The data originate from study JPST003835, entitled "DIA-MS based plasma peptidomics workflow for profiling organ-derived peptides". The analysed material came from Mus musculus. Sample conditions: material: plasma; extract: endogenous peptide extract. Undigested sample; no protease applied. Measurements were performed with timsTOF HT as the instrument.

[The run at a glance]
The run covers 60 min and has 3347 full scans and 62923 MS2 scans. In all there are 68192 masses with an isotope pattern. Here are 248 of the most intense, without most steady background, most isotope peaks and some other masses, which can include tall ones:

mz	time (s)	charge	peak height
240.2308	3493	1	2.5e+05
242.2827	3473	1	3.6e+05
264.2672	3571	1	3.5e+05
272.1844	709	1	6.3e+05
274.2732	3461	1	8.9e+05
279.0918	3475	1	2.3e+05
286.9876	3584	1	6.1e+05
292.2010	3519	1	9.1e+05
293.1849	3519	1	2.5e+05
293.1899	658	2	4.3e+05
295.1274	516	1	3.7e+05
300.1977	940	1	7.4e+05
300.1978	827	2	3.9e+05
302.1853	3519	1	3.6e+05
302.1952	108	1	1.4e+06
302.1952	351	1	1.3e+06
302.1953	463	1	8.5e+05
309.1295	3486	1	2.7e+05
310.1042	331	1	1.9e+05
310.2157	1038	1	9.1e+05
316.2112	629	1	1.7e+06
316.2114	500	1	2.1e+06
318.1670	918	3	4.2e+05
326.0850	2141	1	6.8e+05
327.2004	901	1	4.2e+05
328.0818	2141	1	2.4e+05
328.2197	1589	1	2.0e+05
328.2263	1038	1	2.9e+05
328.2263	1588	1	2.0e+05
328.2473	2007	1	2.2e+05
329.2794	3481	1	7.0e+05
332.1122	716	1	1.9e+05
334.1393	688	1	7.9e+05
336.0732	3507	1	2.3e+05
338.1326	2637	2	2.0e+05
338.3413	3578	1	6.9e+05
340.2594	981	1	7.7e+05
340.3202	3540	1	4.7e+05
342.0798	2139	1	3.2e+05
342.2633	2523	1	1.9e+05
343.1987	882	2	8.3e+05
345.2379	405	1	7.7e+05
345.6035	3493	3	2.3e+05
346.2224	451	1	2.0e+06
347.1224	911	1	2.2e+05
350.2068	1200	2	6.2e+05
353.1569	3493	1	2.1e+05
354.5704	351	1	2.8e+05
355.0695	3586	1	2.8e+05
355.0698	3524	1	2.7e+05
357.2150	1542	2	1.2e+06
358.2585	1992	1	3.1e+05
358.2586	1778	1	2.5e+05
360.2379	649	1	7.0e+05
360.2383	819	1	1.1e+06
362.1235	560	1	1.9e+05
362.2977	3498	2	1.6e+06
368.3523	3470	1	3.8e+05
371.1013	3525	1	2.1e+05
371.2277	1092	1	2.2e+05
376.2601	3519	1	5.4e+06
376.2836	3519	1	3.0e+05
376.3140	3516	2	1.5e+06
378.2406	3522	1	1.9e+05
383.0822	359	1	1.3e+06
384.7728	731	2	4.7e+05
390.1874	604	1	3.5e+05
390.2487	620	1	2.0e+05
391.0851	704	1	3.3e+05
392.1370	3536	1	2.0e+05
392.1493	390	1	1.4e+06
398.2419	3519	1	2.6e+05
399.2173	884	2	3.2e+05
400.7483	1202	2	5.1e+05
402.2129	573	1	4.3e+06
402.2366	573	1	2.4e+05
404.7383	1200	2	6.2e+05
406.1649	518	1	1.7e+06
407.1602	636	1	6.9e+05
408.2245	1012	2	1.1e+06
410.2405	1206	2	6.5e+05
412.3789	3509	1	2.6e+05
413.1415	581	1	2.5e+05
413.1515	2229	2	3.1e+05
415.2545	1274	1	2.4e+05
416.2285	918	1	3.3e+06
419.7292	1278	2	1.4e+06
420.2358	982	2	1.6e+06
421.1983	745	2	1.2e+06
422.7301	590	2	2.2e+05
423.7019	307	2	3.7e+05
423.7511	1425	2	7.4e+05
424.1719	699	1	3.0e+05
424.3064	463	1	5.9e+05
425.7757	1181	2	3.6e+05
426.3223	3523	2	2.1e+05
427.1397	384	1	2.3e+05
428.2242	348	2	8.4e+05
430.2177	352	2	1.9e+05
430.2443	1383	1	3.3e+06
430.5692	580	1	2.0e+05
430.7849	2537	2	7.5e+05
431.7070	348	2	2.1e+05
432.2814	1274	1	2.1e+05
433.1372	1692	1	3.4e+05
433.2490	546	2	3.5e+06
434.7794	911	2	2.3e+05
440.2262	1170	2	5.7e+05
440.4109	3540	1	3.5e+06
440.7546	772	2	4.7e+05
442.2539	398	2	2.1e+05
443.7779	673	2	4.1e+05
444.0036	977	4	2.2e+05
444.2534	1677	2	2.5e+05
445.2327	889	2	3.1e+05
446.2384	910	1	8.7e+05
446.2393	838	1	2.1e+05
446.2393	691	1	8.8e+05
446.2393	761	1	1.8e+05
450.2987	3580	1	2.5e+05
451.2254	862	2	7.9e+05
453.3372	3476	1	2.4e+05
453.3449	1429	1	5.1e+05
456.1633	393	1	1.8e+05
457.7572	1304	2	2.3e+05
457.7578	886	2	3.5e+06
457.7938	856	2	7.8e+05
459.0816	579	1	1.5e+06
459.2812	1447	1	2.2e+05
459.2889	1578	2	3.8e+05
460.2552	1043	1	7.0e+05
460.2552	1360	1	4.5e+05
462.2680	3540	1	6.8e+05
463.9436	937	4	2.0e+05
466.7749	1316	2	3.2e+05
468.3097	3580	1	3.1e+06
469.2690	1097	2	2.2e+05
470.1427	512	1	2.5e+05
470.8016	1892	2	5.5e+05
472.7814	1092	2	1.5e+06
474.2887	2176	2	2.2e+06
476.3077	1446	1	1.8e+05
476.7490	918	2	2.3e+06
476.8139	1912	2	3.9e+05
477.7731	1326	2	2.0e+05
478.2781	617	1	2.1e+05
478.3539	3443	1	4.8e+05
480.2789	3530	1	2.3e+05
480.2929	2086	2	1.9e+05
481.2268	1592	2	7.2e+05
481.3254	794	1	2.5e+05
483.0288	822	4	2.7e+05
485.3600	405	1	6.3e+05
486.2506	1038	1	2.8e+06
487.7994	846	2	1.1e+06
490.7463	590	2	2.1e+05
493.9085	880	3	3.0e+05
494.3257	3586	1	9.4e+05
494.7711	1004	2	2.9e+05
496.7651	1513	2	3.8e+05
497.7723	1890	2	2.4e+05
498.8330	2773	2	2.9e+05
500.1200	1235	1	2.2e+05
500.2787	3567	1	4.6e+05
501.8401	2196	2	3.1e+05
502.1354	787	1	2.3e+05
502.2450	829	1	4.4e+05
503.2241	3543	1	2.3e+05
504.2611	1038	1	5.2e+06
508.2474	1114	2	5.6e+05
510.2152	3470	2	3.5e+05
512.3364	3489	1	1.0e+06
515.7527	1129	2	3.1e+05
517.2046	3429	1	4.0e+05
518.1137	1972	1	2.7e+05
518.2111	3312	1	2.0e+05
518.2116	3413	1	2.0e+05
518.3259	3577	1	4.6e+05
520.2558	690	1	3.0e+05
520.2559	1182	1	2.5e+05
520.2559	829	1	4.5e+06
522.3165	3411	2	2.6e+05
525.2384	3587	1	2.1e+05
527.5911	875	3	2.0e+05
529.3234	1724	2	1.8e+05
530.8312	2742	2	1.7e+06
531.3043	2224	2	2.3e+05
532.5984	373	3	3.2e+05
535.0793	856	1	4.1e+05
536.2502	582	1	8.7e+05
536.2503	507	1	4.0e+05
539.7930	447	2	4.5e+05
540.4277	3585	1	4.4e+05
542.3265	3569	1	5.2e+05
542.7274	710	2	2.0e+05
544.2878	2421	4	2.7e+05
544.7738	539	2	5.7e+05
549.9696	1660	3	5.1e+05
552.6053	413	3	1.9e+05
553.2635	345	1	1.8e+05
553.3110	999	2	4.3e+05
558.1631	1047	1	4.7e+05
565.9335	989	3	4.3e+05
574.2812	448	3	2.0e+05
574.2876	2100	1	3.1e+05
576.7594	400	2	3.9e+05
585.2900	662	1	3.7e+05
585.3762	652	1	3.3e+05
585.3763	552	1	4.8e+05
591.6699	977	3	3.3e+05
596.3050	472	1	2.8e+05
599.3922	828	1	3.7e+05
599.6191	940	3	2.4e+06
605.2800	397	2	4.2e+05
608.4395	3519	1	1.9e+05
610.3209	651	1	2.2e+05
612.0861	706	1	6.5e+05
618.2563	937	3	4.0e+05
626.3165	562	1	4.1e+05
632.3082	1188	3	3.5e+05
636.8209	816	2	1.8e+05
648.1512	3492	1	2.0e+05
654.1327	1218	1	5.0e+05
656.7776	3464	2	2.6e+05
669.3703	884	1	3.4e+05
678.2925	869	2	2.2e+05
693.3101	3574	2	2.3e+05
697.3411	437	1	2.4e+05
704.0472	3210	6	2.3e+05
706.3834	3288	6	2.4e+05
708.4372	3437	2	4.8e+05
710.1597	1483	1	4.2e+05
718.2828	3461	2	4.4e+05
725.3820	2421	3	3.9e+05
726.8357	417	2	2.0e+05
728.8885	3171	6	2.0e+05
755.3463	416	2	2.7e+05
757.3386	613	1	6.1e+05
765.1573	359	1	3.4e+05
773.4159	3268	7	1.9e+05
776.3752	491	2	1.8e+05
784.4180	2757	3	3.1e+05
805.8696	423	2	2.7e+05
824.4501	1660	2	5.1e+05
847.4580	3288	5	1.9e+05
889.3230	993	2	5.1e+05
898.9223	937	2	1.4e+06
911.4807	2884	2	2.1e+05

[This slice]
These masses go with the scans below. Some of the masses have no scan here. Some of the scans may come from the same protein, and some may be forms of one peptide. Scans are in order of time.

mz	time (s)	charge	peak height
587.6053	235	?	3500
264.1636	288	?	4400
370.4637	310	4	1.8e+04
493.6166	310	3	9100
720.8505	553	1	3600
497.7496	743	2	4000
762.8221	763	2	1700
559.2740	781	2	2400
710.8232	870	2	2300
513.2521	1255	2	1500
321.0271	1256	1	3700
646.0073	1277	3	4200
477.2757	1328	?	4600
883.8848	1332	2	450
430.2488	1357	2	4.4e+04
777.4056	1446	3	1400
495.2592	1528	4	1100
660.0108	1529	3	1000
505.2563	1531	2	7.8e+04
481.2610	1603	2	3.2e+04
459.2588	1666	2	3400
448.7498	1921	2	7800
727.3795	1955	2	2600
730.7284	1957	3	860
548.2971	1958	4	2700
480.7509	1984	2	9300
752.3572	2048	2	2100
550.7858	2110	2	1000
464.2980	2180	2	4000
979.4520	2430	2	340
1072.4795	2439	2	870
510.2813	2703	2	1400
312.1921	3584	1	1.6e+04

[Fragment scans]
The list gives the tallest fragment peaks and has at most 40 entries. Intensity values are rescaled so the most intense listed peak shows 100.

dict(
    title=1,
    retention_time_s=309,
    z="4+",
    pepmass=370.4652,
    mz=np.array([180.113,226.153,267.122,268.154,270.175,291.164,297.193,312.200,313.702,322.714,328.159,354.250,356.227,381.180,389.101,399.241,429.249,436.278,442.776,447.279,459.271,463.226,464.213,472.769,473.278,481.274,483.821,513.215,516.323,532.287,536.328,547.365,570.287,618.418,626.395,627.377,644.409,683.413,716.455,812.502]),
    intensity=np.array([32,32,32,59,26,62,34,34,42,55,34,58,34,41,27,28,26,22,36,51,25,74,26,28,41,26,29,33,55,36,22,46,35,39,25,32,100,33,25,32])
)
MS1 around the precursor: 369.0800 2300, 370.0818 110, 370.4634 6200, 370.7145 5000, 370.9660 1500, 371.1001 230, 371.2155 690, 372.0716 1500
Assignments: y3 +GSK 291.164, y5 +KK 547.365, y6 +P 644.409, y6++ 322.714, y8 +PA 812.502, b4 381.180, y6-H2O 626.395, y6-NH3 627.377, y6-H2O++ 313.702, int(PAK) 297.193, int(PKK) 354.250
Interpretation: PDPAKSAPAPKKGSK
Certainty: highly likely, 90%
Competing matches: -
Source protein: Histone H2B type 2-B (H2bc18, Q64525)

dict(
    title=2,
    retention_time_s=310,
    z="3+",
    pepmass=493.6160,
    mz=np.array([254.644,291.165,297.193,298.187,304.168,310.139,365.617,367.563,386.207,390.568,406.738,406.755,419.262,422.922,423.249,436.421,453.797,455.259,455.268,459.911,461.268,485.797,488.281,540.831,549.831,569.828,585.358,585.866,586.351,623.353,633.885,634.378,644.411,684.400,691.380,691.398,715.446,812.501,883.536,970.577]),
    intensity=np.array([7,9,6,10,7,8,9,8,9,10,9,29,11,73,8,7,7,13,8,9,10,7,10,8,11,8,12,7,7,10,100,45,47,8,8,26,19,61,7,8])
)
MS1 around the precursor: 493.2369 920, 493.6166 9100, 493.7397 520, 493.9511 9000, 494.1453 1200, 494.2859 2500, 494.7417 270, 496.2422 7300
Same neutral mass as scan 1, at another charge and at about the same time. Recurring here: scan 1's y3, y6 and y8.
Assignments: y3 +GSK 291.165, y4 +K 419.262, y6 +PK 644.411, y7 +A 715.446, y8 +P 812.501, y8++ 406.755, y9 +A 883.536, y10 +S 970.577, y10++ 485.797, y11++ +K 549.831, y12++ +A 585.358, y13++ +P 633.885, y13+++ 422.922, y14++ +D 691.398, y14+++ 461.268, b3 +PDP 310.139, b13++ 623.353, y11-H2O++ 540.831, int(PAK) 297.193
Interpretation: PDPAKSAPAPKKGSK
Certainty: almost certain, 99%
Competing matches: -
Source protein: Histone H2B type 2-B (H2bc18, Q64525)

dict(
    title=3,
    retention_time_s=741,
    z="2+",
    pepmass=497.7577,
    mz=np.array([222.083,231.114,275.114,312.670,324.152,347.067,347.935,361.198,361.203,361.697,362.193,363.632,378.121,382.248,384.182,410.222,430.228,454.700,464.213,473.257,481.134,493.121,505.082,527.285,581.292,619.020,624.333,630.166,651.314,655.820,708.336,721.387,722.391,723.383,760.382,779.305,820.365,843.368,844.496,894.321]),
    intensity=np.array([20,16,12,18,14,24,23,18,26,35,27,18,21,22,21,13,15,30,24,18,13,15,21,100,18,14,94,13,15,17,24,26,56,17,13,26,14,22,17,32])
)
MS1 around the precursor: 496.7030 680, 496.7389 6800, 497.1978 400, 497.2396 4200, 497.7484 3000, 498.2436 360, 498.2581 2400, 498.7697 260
Assignments: y4 430.228, y5 +P 527.285, y6 +P 624.333, y6++ 312.670, y7 +P 721.387, y7++ 361.198, int(PPE) 324.152
Interpretation: LGCPPPPEGK
Certainty: highly likely, 85%
Competing matches: -
Source protein: Histidine-rich glycoprotein (Hrg, Q9ESB3)

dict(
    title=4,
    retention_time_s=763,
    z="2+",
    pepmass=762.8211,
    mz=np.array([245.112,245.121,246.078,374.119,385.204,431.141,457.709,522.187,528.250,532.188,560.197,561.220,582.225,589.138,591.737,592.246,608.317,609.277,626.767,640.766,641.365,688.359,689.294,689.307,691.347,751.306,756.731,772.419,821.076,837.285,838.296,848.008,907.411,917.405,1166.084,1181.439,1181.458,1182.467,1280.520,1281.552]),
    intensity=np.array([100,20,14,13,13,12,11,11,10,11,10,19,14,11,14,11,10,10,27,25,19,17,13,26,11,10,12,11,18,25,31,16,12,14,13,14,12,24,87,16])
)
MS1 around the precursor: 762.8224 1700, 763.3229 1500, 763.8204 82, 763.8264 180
Assignments: y2 +PE 245.112, b3 +DEE 374.119, b4 +G 431.141, b7 +ENY 837.285, b10 +SKE 1181.458, b11 +V 1280.520, b11++ 640.766, b12++ +P 689.294, b10-H2O++ 582.225
Interpretation: DEEGENYSKEVPE
Certainty: almost certain, 99%
Competing matches: -
Source protein: Proenkephalin-A (Penk, P22005)

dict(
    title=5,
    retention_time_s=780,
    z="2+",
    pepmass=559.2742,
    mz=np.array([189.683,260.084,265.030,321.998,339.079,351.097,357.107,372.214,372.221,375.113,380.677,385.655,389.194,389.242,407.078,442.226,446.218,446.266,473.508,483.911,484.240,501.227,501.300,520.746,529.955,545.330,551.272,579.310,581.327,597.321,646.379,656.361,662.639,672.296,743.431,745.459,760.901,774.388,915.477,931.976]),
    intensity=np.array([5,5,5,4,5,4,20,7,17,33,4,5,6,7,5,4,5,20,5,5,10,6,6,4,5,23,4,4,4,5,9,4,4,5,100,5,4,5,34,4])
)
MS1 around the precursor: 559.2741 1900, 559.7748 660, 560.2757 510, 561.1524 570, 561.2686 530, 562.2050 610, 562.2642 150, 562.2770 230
Assignments: y3 +ELK 389.242, y4 +G 446.266, y5 +V 545.330, y6 +T 646.379, y7 +P 743.431, y7++ 372.221, y9 +GD 915.477, b3 +SDG 260.084, b4 +D 375.113, b7 +PTV 672.296, y3-NH3 372.214, b4-H2O 357.107, int(PTVGE) 484.240
Interpretation: SDGDPTVGELK
Certainty: almost certain, 99%
Competing matches: -
Source protein: Inter-alpha-trypsin inhibitor heavy chain H2 (Itih2, Q61703)

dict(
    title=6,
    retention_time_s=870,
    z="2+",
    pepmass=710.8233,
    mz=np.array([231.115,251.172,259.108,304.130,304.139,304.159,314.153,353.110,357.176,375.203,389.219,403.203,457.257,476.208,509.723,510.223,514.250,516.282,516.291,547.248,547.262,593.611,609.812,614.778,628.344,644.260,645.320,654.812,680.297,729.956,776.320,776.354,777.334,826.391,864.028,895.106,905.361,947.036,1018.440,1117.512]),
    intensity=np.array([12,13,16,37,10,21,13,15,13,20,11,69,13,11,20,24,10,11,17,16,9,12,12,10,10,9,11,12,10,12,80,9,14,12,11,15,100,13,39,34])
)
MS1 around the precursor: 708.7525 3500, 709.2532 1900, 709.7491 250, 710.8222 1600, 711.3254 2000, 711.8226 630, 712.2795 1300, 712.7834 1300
Assignments: y2 +ER 304.159, y4 +GD 476.208, y5 +A 547.248, y7 +ND 776.320, y8 +E 905.361, y9 +I 1018.440, y9++ 509.723, y10 +V 1117.512, b3 +TAM 304.130, b4 +V 403.203, b5 +I 516.282, b6 +E 645.320, y6-H2O 644.260, a4 375.203, int(MV) 231.115, int(IEN) 357.176, y9++ isotope 510.223
Interpretation: TAMVIENDAGDER
Certainty: almost certain, 99%
Competing matches: -
Source protein: Inter-alpha-trypsin inhibitor heavy chain H2 (Itih2, Q61703)

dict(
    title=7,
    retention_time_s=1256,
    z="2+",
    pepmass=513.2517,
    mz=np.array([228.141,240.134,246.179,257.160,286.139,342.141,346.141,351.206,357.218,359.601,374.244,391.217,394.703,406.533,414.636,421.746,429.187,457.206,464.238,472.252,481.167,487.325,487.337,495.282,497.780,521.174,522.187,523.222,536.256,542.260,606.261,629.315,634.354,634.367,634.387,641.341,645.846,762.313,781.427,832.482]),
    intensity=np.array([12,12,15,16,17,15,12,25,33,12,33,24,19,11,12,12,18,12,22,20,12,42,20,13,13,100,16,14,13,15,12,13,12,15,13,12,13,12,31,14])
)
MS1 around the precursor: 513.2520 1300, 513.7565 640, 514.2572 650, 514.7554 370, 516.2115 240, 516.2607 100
Assignments: y2 +KV 246.179, y3 +Q 374.244, y4 +I 487.325, y5 +M[+15.9949] 634.354, y6 +F 781.427, y6++ 391.217, y3-NH3 357.218, b4-H2O 521.174, b6-H2O 762.313, int(DFM[+15.9949]I) 523.222, int(FM[+15.9949]IQ) 536.256
Interpretation: EDFM[+15.9949]IQKV
Certainty: almost certain, 99%
Competing matches: -
Source protein: Cytochrome P450 2A12 (Cyp2a12, P56593)

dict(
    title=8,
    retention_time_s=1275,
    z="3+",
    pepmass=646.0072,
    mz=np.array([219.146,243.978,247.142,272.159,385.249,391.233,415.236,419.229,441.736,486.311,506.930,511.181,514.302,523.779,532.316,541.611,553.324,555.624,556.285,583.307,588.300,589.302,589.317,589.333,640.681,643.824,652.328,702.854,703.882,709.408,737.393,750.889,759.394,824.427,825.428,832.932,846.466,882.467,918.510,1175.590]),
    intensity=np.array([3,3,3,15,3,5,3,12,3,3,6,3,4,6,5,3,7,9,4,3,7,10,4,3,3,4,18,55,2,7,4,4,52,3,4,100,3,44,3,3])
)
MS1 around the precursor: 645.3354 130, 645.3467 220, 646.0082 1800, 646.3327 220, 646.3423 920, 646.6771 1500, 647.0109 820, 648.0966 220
Assignments: y4 553.324, y6 +GV 709.408, y7 +H 846.466, y9++ +EA 523.779, y10 +E 1175.590, y10++ 588.300, y11++ +Q 652.328, y12++ +T 702.854, y13++ +I 759.394, y14++ +F 832.932, y14+++ 555.624, y15++ +V 882.467, b3 +TAV 272.159, b4 +F 419.229, b5 +I 532.316, y11-NH3++ 643.824, y13-NH3++ 750.889, y14-NH3++ 824.427, b5-H2O 514.302, a4 391.233, int(VF) 247.142
Interpretation: TAVFITQEEAHGVLHRQ
Certainty: almost certain, 99%
Competing matches: -
Source protein: Coagulation factor VII (F7, P70375)

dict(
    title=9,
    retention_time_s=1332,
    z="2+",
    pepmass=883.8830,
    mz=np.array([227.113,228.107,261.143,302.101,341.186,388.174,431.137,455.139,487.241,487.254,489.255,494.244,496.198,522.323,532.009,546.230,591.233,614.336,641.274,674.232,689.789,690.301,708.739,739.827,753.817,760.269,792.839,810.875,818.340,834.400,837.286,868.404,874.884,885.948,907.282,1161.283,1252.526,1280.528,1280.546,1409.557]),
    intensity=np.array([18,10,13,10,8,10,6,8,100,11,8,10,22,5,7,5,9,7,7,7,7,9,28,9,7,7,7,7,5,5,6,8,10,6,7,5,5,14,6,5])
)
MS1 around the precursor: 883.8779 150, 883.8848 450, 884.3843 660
Compared with scan 4, this peptide measures about 242.12 Da heavier. Shared peaks include scan 4's b4, b7 and b11. Shifted by that mass: that scan's y2 to 487.241 (y4 here).
Assignments: y2 +IE 261.143, y4 +PE 487.241, b4 431.137, b6 +EN 674.232, b7 +Y 837.286, b10++ +SKE 591.233, b11 +V 1280.528, b13++ +PE 753.817, b8-NH3 907.282, a11 1252.526, p-H2O++ 874.884
Interpretation: DEEGENYSKEVPEIE
Certainty: highly likely, 90%
Competing matches: -
Source protein: Proenkephalin-A (Penk, P22005)

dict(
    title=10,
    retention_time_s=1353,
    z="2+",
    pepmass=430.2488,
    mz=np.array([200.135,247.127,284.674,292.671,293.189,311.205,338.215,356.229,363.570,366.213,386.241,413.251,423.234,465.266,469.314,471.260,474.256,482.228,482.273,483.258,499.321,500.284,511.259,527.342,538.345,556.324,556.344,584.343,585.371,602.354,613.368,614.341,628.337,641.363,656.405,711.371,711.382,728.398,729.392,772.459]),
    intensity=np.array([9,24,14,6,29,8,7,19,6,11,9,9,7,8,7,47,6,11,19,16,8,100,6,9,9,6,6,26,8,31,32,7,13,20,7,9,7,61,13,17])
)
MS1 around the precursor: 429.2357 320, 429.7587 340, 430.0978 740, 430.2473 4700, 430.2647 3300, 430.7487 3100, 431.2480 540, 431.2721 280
Assignments: y2 +DL 247.127, y4 +NL 474.256, y5 +K 602.354, y7 +GI 772.459, b4 386.241, b5 +N 500.284, b6 +L 613.368, b7 +D 728.398, y5-H2O 584.343, y5-H2O++ 292.671, b5-H2O 482.273, b5-NH3 483.258, b7-NH3 711.371, a6 585.371, int(IKN) 356.229, int(GIKN) 413.251, int(IKNL) 469.314, int(KNLD) 471.260
Interpretation: SGIKNLDL
Certainty: almost certain, 99%
Competing matches: -
Source protein: Protein PALS1 (Pals1, Q9JLB2)

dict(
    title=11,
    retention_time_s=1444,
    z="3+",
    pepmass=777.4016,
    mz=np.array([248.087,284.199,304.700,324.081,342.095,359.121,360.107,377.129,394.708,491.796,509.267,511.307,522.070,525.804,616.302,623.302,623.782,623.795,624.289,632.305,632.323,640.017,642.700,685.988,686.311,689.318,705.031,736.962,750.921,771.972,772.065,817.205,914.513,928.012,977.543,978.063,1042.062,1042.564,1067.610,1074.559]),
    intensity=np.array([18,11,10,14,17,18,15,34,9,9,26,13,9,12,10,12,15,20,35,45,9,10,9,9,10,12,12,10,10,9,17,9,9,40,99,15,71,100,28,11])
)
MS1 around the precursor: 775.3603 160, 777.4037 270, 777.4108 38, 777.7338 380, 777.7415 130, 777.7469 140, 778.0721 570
Assignments: y2 +ND 248.087, y3 +E 377.129, y11++ 632.305, b3 +LAV 284.199, b11 1067.610, b18++ 928.012, b19++ +V 977.543, b20++ +E 1042.062, y3-H2O 359.121, y3-NH3 360.107, y11-H2O++ 623.302, y11-NH3++ 623.782, b11-NH3++ 525.804, b20++ isotope 1042.564
Interpretation: LAVGAKPLESTPPTHLNQVEND
Certainty: about even, 60%
Competing matches: -
Source protein: Inter-alpha-trypsin inhibitor heavy chain H2 (Itih2, Q61703), if the peptide is right

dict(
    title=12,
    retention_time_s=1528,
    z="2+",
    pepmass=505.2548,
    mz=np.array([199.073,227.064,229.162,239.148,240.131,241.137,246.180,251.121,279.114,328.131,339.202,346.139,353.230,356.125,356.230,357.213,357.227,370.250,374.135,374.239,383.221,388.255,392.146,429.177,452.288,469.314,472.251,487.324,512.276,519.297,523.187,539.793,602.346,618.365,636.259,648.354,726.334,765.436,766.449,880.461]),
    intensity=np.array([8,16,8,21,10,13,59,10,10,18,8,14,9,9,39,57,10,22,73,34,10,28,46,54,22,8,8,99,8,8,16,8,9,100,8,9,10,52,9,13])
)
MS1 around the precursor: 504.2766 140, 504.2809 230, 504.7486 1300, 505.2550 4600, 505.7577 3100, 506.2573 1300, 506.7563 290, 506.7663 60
Relative to scan 7, this peptide measures about 15.99 Da lighter. Shared peaks include scan 7's y2, y3 and y4. Shifted by that mass, divided by the ion's charge: scan 7's y5 to 618.365, y6 to 765.436, y6++ to 383.221.
Assignments: y2 +KV 246.180, y3 +Q 374.239, y4 +I 487.324, y5 +M 618.365, y6 +F 765.436, y6++ 383.221, y7 +D 880.461, b3 +EDF 392.146, b4 +M 523.187, y3-H2O 356.230, y3-NH3 357.213, y4-H2O 469.314, b2-H2O 227.064, b3-H2O 374.135, int(FM-CO) 251.121, int(FM) 279.114
Interpretation: EDFMIQKV
Certainty: almost certain, 99%
Competing matches: -
Source protein: Cytochrome P450 2A12 (Cyp2a12, P56593)

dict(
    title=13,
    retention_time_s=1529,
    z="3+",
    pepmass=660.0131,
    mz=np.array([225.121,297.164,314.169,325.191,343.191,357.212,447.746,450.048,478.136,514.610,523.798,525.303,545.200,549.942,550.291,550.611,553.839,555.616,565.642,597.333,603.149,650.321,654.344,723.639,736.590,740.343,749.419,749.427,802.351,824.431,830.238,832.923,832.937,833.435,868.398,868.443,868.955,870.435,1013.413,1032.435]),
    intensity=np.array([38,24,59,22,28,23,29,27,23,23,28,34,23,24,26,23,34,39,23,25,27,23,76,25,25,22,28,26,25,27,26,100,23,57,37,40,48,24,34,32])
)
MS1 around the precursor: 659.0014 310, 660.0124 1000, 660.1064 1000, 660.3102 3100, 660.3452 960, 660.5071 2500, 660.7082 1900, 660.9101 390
Assignments: y6 740.343, y7 +Q 868.398, y14++ 832.923, y14+++ 555.616, y15++ +A 868.443, b3 +ELA 314.169, b6 +PDK 654.344, b2-H2O 225.121, b7-H2O 749.419, int(DKL) 357.212
Interpretation: ELAPDKLPFVQENGRHQ
Certainty: highly likely, 90%
Competing matches: -
Source protein: Inter-alpha-trypsin inhibitor heavy chain H2 (Itih2, Q61703)

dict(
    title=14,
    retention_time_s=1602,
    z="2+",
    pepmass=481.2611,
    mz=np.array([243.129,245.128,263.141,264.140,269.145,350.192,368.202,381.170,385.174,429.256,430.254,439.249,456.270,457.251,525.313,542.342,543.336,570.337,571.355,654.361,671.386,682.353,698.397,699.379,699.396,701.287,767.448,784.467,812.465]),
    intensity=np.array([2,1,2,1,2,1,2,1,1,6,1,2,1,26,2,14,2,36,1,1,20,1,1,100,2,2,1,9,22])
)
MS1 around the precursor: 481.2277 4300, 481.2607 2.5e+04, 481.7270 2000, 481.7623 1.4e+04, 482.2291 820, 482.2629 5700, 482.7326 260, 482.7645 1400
Assignments: y2 +LM 263.141, b5 457.251, b6 +L 570.337, b7 +E 699.379, b7++ 350.192, b8 +L 812.465, b4-H2O 368.202, b7-NH3 682.353, a5 429.256, a6 542.342, a7 671.386, a8 784.467
Interpretation: RGATALELM
Certainty: highly likely, 90%
Competing matches: -
Source protein: Coagulation factor VII (F7, P70375)

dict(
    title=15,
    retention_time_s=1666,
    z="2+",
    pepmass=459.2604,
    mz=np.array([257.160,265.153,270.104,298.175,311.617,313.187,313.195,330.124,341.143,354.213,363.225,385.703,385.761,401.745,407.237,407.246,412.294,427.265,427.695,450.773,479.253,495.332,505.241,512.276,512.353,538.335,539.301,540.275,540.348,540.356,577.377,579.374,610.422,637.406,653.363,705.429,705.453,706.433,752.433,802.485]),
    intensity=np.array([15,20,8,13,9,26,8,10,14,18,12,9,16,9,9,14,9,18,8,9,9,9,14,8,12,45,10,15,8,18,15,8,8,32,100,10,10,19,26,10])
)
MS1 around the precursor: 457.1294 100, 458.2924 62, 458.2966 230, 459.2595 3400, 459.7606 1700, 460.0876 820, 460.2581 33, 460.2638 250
Assignments: y2 +VF 265.153, y5 +KAL 577.377, y7 +GA 705.429, y8 +P 802.485, y8++ 401.745, b3 +DPG 270.104, b4 +A 341.143, b6 +KA 540.275, b7 +L 653.363, b8 +V 752.433, int(GAK) 257.160, int(PGAK) 354.213, int(KALV) 412.294, int(PGAKAL) 538.335
Interpretation: DPGAKALVF
Certainty: almost certain, 99%
Competing matches: -
Source protein: E3 ubiquitin-protein ligase SHPRH (Shprh, Q7TPQ3)

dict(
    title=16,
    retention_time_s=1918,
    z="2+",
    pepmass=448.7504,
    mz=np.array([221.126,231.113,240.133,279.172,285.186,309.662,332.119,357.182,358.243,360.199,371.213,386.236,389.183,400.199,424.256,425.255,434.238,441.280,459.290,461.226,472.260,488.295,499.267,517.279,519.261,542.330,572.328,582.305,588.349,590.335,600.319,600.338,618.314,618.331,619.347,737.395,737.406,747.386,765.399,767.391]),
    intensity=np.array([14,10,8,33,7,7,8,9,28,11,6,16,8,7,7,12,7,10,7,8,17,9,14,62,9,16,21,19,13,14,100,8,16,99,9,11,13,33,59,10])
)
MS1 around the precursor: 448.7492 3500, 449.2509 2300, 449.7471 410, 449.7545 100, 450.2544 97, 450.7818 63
Assignments: y2 +FL 279.172, b4 386.236, b5 +M 517.279, b6 +T 618.331, b6++ 309.662, b7 +F 765.399, b5-H2O 499.267, b6-H2O 600.319, b7-H2O 747.386, a4 358.243, a6 590.335, a7 737.406, int(GTVM) 389.183
Interpretation: KGTVMTFL
Certainty: about even, 60%
Competing matches: KMLSGTFL (less likely, 15%)
Source protein: D-dopachrome decarboxylase (Ddt, O35215), if the peptide is right

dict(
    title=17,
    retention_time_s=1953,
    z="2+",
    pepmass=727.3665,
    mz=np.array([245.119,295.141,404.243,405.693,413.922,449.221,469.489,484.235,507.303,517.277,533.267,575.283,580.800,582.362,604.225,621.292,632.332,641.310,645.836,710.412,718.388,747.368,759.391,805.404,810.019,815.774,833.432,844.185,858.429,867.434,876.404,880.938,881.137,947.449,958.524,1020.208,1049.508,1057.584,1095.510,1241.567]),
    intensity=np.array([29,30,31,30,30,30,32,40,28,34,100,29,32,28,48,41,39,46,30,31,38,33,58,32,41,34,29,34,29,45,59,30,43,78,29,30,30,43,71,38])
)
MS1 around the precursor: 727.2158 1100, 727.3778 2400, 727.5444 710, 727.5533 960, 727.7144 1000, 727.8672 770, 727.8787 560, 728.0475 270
Assignments: y6 533.267, y7 +V 632.332, y8 +D 747.368, y9 +E 876.404, y10 +A 947.449, y12 +FF 1241.567, y12++ 621.292, b4 507.303
Interpretation: LVFFAEDVGSNKGA
Certainty: highly likely, 90%
Competing matches: -
Source protein: Amyloid-beta precursor protein (App, P12023)

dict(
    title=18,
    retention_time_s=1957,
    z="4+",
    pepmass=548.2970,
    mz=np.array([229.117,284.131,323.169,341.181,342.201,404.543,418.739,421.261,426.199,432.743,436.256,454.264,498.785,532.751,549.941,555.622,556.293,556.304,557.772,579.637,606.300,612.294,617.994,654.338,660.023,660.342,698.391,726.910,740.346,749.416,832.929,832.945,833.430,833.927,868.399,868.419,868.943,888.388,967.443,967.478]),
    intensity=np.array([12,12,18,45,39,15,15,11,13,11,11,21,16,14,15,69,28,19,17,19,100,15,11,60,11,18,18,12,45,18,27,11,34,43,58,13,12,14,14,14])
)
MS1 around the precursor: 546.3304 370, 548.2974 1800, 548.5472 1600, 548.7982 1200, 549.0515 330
Compared with scan 13, the neutral mass is about 212.14 Da heavier. The peaks in common include scan 13's y6, y7, y14++ and y14+++.
Assignments: y2 +HQ 284.131, y6 740.346, y7 +Q 868.399, y8 +V 967.478, y9++ +F 557.772, y10++ +P 606.300, y10+++ 404.543, y14++ 832.929, y14+++ 555.622, b3 +LVE 342.201, y7-NH3++ 426.199, y11-NH3++ 654.338, int(VE) 229.117, int(PDK) 341.181, int(PDKL) 454.264, int(PDKLPF) 698.391, y14++ isotope 833.430, y14++ 2nd isotope 833.927
Interpretation: LVELAPDKLPFVQENGRHQ
Certainty: highly likely, 90%
Competing matches: -
Source protein: Inter-alpha-trypsin inhibitor heavy chain H2 (Itih2, Q61703)

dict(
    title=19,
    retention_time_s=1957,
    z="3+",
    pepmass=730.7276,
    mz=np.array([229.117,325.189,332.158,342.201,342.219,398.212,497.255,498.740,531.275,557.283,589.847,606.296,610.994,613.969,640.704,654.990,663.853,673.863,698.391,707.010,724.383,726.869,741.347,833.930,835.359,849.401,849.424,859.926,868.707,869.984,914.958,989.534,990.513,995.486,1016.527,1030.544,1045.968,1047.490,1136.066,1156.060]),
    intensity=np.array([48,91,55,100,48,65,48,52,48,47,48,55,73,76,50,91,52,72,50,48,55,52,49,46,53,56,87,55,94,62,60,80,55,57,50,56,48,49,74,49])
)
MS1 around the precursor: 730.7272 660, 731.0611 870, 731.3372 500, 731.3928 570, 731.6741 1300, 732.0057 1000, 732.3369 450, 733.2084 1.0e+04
Assignments: y4 497.255, y10++ 606.296, b3 +LVE 342.201, y15-NH3++ 859.926, y18-NH3++ 1030.544
Interpretation: LVELAPDKLPFVQENGRHQ
Certainty: about even, 60%
Competing matches: -
Source protein: Inter-alpha-trypsin inhibitor heavy chain H2 (Itih2, Q61703), if the peptide is right

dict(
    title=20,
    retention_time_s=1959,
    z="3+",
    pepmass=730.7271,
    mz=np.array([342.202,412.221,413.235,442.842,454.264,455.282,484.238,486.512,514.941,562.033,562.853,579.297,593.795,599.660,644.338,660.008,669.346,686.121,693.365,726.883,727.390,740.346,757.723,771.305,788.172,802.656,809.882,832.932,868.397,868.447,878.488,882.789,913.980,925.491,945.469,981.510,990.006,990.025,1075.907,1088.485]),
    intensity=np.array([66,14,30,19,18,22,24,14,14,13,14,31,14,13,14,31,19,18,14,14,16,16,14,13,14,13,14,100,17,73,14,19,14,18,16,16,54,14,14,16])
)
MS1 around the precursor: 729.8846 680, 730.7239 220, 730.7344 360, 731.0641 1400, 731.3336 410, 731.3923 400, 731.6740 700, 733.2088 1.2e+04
Same neutral mass as scan 18, at another charge and at about the same time. The peaks in common include that scan's b3, y6, y7 and y14++.
Assignments: y6 740.346, y7 +Q 868.397, y8++ +V 484.238, y12++ 726.883, y14++ +PD 832.932, y15++ +A 868.447, y17+++ +EL 660.008, b3 +LVE 342.202, b4 +L 455.282, int(APDK) 412.221, int(VELA) 413.235, int(PDKL) 454.264, y12++ isotope 727.390
Interpretation: LVELAPDKLPFVQENGRHQ
Certainty: highly likely, 90%
Competing matches: -
Source protein: Inter-alpha-trypsin inhibitor heavy chain H2 (Itih2, Q61703)

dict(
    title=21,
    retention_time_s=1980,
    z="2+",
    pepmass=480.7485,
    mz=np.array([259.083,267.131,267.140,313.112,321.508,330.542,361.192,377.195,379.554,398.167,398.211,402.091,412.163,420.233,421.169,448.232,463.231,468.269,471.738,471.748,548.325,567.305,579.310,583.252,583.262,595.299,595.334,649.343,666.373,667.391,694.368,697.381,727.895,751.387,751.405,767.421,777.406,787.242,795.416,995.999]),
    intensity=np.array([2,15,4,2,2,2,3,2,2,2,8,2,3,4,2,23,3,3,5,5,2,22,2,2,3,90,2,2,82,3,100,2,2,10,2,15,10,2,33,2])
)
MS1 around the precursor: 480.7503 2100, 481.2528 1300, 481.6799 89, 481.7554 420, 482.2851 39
Assignments: y2 +TF 267.131, b3 +RGY 377.195, b4 +A 448.232, b5 +F 595.299, b6 +V 694.368, b7 +T 795.416, b7++ 398.211, b7-H2O 777.406, a4 420.233, a5 567.305, a6 666.373, a7 767.421, p-H2O++ 471.748
Interpretation: RGYAFVTF
Certainty: almost certain, 99%
Competing matches: -
Source protein: APOBEC1 complementation factor (A1cf, Q5YD48) (or a close relative)

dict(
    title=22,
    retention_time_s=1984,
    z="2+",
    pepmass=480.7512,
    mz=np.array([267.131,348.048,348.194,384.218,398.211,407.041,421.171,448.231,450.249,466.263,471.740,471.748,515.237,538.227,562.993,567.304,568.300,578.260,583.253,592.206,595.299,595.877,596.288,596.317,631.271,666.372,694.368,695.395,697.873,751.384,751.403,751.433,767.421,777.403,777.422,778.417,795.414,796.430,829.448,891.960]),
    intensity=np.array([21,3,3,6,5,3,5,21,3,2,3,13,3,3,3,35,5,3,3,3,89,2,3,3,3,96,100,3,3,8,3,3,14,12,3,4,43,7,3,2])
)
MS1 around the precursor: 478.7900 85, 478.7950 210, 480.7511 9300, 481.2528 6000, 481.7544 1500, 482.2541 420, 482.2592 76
Same precursor as scan 21 and at about the same time. Shared peaks include that scan's b4, b5, b6, b7, b7++ and y2.
Assignments: y2 +TF 267.131, b4 448.231, b5 +F 595.299, b6 +V 694.368, b7 +T 795.414, b7++ 398.211, y3-H2O 348.194, b7-H2O 777.403, a5 567.304, a6 666.372, a7 767.421, p-H2O++ 471.748
Interpretation: RGYAFVTF
Certainty: highly likely, 95%
Competing matches: -
Source protein: APOBEC1 complementation factor (A1cf, Q5YD48) (or a close relative)

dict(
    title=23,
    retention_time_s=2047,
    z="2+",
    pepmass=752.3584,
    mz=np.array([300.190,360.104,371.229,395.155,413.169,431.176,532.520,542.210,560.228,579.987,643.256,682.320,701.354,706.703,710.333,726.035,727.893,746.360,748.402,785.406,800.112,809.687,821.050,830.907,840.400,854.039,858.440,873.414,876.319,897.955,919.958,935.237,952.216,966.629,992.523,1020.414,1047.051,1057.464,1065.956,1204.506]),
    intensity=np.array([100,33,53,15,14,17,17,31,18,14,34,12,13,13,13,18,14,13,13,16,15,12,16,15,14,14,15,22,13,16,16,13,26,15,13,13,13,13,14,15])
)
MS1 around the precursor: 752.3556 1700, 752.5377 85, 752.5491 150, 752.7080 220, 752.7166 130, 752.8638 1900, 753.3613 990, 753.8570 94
Assignments: y3 +PAL 300.190, y4 +A 371.229, b3 +EDD 360.104, b5 +VT 560.228, b9 1020.414, b11 +LA 1204.506, b5-H2O 542.210, b6-H2O 643.256, int(DDVT) 431.176
Interpretation: EDDVTTTEELAPAL
Certainty: highly likely, 90%
Competing matches: -
Source protein: Adiponectin (Adipoq, Q60994)

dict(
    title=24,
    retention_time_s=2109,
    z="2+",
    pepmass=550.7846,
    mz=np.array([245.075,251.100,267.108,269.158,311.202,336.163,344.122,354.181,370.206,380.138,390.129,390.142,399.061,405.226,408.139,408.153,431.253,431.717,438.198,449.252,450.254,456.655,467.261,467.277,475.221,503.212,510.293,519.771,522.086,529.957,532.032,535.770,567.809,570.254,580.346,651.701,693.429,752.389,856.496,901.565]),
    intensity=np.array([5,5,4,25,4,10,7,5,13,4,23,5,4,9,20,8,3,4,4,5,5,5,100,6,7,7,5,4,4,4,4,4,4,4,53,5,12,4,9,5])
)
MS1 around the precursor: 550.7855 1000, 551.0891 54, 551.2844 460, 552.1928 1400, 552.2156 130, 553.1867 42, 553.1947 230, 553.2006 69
Assignments: y2 +HL 269.158, y3 +T 370.206, y4 +P 467.261, y5 +L 580.346, y6 +L 693.429, y7 +Y 856.496, b2 +ED 245.075, b3 +Y 408.139, y4-H2O 449.252, b3-H2O 390.129, b4-H2O 503.212, a3 380.138, int(PTH) 336.163
Interpretation: EDYLLPTHL
Certainty: almost certain, 99%
Competing matches: -
Source protein: Autophagy-related protein 2 homolog A (Atg2a, Q6P4T0)

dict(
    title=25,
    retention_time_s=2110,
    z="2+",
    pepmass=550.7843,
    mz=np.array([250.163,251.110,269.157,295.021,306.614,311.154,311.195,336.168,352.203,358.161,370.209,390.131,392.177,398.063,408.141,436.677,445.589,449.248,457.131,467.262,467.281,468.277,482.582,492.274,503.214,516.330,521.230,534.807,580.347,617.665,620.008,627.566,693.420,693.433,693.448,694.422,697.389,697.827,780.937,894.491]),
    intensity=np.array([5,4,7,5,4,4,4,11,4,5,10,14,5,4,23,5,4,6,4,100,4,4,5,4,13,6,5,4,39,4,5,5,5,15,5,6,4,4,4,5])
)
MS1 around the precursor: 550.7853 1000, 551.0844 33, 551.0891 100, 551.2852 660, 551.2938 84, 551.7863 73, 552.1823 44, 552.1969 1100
Same precursor as scan 24 and at about the same time. The peaks in common include scan 24's b3, y2, y3, y4, y5 and y6.
Assignments: y2 +HL 269.157, y3 +T 370.209, y4 +P 467.262, y5 +L 580.347, y6 +L 693.433, b3 +EDY 408.141, b4 +L 521.230, y3-H2O 352.203, y4-H2O 449.248, b3-H2O 390.131, b4-H2O 503.214, int(PTH) 336.168
Interpretation: EDYLLPTHL
Certainty: almost certain, 99%
Competing matches: -
Source protein: Autophagy-related protein 2 homolog A (Atg2a, Q6P4T0)

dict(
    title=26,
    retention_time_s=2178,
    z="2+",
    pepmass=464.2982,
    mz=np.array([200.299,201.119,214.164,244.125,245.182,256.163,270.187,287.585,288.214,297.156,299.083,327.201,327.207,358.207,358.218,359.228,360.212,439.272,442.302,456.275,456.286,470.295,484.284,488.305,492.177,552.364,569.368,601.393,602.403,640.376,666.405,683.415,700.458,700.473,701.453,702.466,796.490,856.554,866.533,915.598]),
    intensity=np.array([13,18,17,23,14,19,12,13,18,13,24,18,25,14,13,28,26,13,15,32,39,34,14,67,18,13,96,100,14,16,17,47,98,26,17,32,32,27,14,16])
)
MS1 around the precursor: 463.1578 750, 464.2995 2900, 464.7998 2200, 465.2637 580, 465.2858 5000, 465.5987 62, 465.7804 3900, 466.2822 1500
Assignments: y2 +LL 245.182, y3 +D 360.212, y4 +K 488.305, y5 +L 601.393, y6 +V 700.458, y8 +GV 856.554, b4 327.201, b7 +LKD 683.415, b8 +L 796.490, y4-H2O 470.295, int(GVV) 256.163
Interpretation: AGVVLKDLL
Certainty: highly likely, 90%
Competing matches: NLVLKDLL (less likely, 5%)
Source protein: Thyroid hormone receptor interactor 11 (Trip11, B2RY51)

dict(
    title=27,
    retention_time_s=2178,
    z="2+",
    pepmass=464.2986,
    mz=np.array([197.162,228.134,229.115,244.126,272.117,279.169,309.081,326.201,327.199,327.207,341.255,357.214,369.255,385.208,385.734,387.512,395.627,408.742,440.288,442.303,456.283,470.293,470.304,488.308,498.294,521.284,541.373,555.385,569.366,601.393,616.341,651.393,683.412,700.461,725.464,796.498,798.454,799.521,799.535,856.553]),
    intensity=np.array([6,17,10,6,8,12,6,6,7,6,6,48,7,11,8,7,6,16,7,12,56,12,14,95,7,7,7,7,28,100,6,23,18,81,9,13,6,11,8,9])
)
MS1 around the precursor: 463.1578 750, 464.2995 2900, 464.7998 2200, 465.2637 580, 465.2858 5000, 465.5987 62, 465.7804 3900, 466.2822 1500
The same precursor as scan 26 and at about the same time. Shared peaks include that scan's b4, b7, b8, y4, y5, y6 and y8.
Assignments: y4 488.308, y5 +L 601.393, y6 +V 700.461, y7 +V 799.535, y8 +G 856.553, b3 +AGV 228.134, b4 +V 327.199, b5 +L 440.288, b7 +KD 683.412, b8 +L 796.498, y4-H2O 470.293, int(VLK) 341.255, int(LKD) 357.214, int(VLKD) 456.283
Interpretation: AGVVLKDLL
Certainty: almost certain, 98%
Competing matches: -
Source protein: Thyroid hormone receptor interactor 11 (Trip11, B2RY51)

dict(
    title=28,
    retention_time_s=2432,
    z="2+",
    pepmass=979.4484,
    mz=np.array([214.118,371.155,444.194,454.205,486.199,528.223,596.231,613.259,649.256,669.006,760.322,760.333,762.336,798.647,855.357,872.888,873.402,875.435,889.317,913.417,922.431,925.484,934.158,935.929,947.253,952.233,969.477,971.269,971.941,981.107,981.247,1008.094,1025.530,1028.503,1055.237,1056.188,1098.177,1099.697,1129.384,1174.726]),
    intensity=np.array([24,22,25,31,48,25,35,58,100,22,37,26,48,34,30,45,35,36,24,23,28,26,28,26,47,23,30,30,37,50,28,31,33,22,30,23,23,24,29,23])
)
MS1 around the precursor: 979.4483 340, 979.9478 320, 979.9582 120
Assignments: y4 486.199, y5 +Y 649.256, y6 +L 762.336, y7 +L 875.435, y15++ 872.888, y16++ +V 922.431, b2 +NV 214.118, b16++ 913.417, b6-H2O 613.259, b7-H2O 760.322
Interpretation: NVNDSTFTGFLLYHDTN
Certainty: highly likely, 90%
Competing matches: -
Source protein: Adiponectin (Adipoq, Q60994)

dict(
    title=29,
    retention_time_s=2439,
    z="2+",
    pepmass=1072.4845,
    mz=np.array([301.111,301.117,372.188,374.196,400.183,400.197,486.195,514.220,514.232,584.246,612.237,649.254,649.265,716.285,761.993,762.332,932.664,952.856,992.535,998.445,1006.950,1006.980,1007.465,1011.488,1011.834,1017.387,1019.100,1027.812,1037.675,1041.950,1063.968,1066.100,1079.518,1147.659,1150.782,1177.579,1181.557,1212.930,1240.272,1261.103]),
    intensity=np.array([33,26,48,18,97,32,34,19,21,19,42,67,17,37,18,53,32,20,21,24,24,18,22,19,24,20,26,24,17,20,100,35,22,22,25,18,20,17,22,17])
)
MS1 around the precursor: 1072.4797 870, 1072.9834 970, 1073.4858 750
Relative to scan 28, this peptide measures about 186.07 Da heavier. Recurring here: that scan's y4, y5 and y6. Moved by the same mass: scan 28's b2 to 400.183 (b4 here).
Assignments: y4 486.195, y5 +Y 649.254, y6 +L 762.332, y9 +GFL 1079.518, b3 +ADN 301.117, b4 +V 400.183, b5 +N 514.220, b7 +DS 716.285, b6-NH3 612.237, a4 372.188, p-NH3++ 1063.968
Interpretation: ADNVNDSTFTGFLLYHDTN
Certainty: highly likely, 90%
Competing matches: -
Source protein: Adiponectin (Adipoq, Q60994)

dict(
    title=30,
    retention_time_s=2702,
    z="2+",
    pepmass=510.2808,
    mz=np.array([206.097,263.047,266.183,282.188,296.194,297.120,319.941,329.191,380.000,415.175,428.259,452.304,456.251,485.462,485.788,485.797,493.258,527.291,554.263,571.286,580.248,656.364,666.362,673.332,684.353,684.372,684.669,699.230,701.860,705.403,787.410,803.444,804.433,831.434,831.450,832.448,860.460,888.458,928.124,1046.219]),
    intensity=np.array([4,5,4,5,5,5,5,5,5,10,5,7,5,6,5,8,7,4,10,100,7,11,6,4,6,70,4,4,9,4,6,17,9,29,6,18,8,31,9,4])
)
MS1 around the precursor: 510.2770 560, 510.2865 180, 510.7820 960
Assignments: b4 456.251, b5 +D 571.286, b6 +L 684.372, b7 +F 831.434, b8 +G 888.458, b5-NH3 554.263, b6-H2O 666.362, a4 428.259, a7 803.444, a8 860.460
Interpretation: RGLEDLFGL
Certainty: almost certain, 99%
Competing matches: -
Source protein: E3 ubiquitin-protein ligase SHPRH (Shprh, Q7TPQ3)

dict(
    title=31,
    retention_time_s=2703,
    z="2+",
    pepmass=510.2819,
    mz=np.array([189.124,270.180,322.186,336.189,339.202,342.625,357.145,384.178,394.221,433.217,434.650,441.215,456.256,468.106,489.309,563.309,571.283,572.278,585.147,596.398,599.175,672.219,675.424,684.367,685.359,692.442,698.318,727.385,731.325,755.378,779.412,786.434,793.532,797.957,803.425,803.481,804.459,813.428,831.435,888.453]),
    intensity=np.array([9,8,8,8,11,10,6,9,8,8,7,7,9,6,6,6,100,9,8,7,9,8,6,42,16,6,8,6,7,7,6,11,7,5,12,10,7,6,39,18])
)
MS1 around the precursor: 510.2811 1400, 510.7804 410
Same precursor as scan 30 and at about the same time. Shared peaks include that scan's b4, b5, b6, b7 and b8.
Assignments: y2 +GL 189.124, y3 +F 336.189, b4 456.256, b5 +D 571.283, b6 +L 684.367, b7 +F 831.435, b8 +G 888.453, b7-H2O 813.428
Interpretation: RGLEDLFGL
Certainty: almost certain, 99%
Competing matches: -
Source protein: E3 ubiquitin-protein ligase SHPRH (Shprh, Q7TPQ3)

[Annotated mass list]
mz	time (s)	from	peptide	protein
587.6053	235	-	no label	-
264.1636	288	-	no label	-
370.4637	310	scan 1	PDPAKSAPAPKKGSK	H2bc18
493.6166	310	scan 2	PDPAKSAPAPKKGSK	H2bc18
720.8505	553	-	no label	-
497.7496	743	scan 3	LGCPPPPEGK	Hrg
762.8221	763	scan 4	DEEGENYSKEVPE	Penk
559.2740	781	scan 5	SDGDPTVGELK	Itih2
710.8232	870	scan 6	TAMVIENDAGDER	Itih2
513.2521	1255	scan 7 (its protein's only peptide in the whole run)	EDFM[+15.9949]IQKV	Cyp2a12 (rests on one peptide)
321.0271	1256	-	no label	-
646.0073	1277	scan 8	TAVFITQEEAHGVLHRQ	F7
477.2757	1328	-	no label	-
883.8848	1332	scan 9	DEEGENYSKEVPEIE	Penk
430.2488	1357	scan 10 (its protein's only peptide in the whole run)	SGIKNLDL	Pals1 (rests on one peptide)
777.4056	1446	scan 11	LAVGAKPLESTPPTHLNQVEND (uncertain)	Itih2, if the peptide is right
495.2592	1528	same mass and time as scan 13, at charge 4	ELAPDKLPFVQENGRHQ	Itih2
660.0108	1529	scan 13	ELAPDKLPFVQENGRHQ	Itih2
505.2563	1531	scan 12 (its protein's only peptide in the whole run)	EDFMIQKV	Cyp2a12 (rests on one peptide)
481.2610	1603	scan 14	RGATALELM	F7
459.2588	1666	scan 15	DPGAKALVF	Shprh
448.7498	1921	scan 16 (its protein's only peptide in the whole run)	KGTVMTFL (uncertain)	Ddt, if the peptide is right (rests on one peptide)
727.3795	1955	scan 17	LVFFAEDVGSNKGA	App
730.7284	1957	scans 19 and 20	LVELAPDKLPFVQENGRHQ	Itih2
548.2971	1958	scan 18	LVELAPDKLPFVQENGRHQ	Itih2
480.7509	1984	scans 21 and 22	RGYAFVTF	A1cf (or a close relative)
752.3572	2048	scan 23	EDDVTTTEELAPAL	Adipoq
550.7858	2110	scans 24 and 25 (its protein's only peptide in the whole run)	EDYLLPTHL	Atg2a (rests on one peptide)
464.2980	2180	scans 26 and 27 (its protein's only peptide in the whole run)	AGVVLKDLL	Trip11 (rests on one peptide)
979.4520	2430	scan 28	NVNDSTFTGFLLYHDTN	Adipoq
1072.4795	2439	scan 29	ADNVNDSTFTGFLLYHDTN	Adipoq
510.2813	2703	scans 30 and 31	RGLEDLFGL	Shprh
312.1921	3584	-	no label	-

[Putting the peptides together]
- Scans 4 and 9: 2 peptides of Proenkephalin-A (Penk, P22005). These scans cover residues 245-259 of its 268 residues.
- Scans 5, 6, 13, 18 and 20: 4 peptides of Inter-alpha-trypsin inhibitor heavy chain H2 (Itih2, Q61703). These scans cover residues 35-53, 420-430 and 626-638 of its 946 residues. Scans 11 and 19 may belong here too.
- Scans 8 and 14: 2 peptides of Coagulation factor VII (F7, P70375). These scans cover residues 23-39 and 331-339 of its 446 residues.
- Scans 15, 30 and 31: 2 peptides of E3 ubiquitin-protein ligase SHPRH (Shprh, Q7TPQ3). These scans cover residues 844-852 and 1517-1525 of its 1674 residues.
- Scans 23, 28 and 29: 3 peptides of Adiponectin (Adipoq, Q60994). These scans cover residues 18-31 and 229-247 of its 247 residues.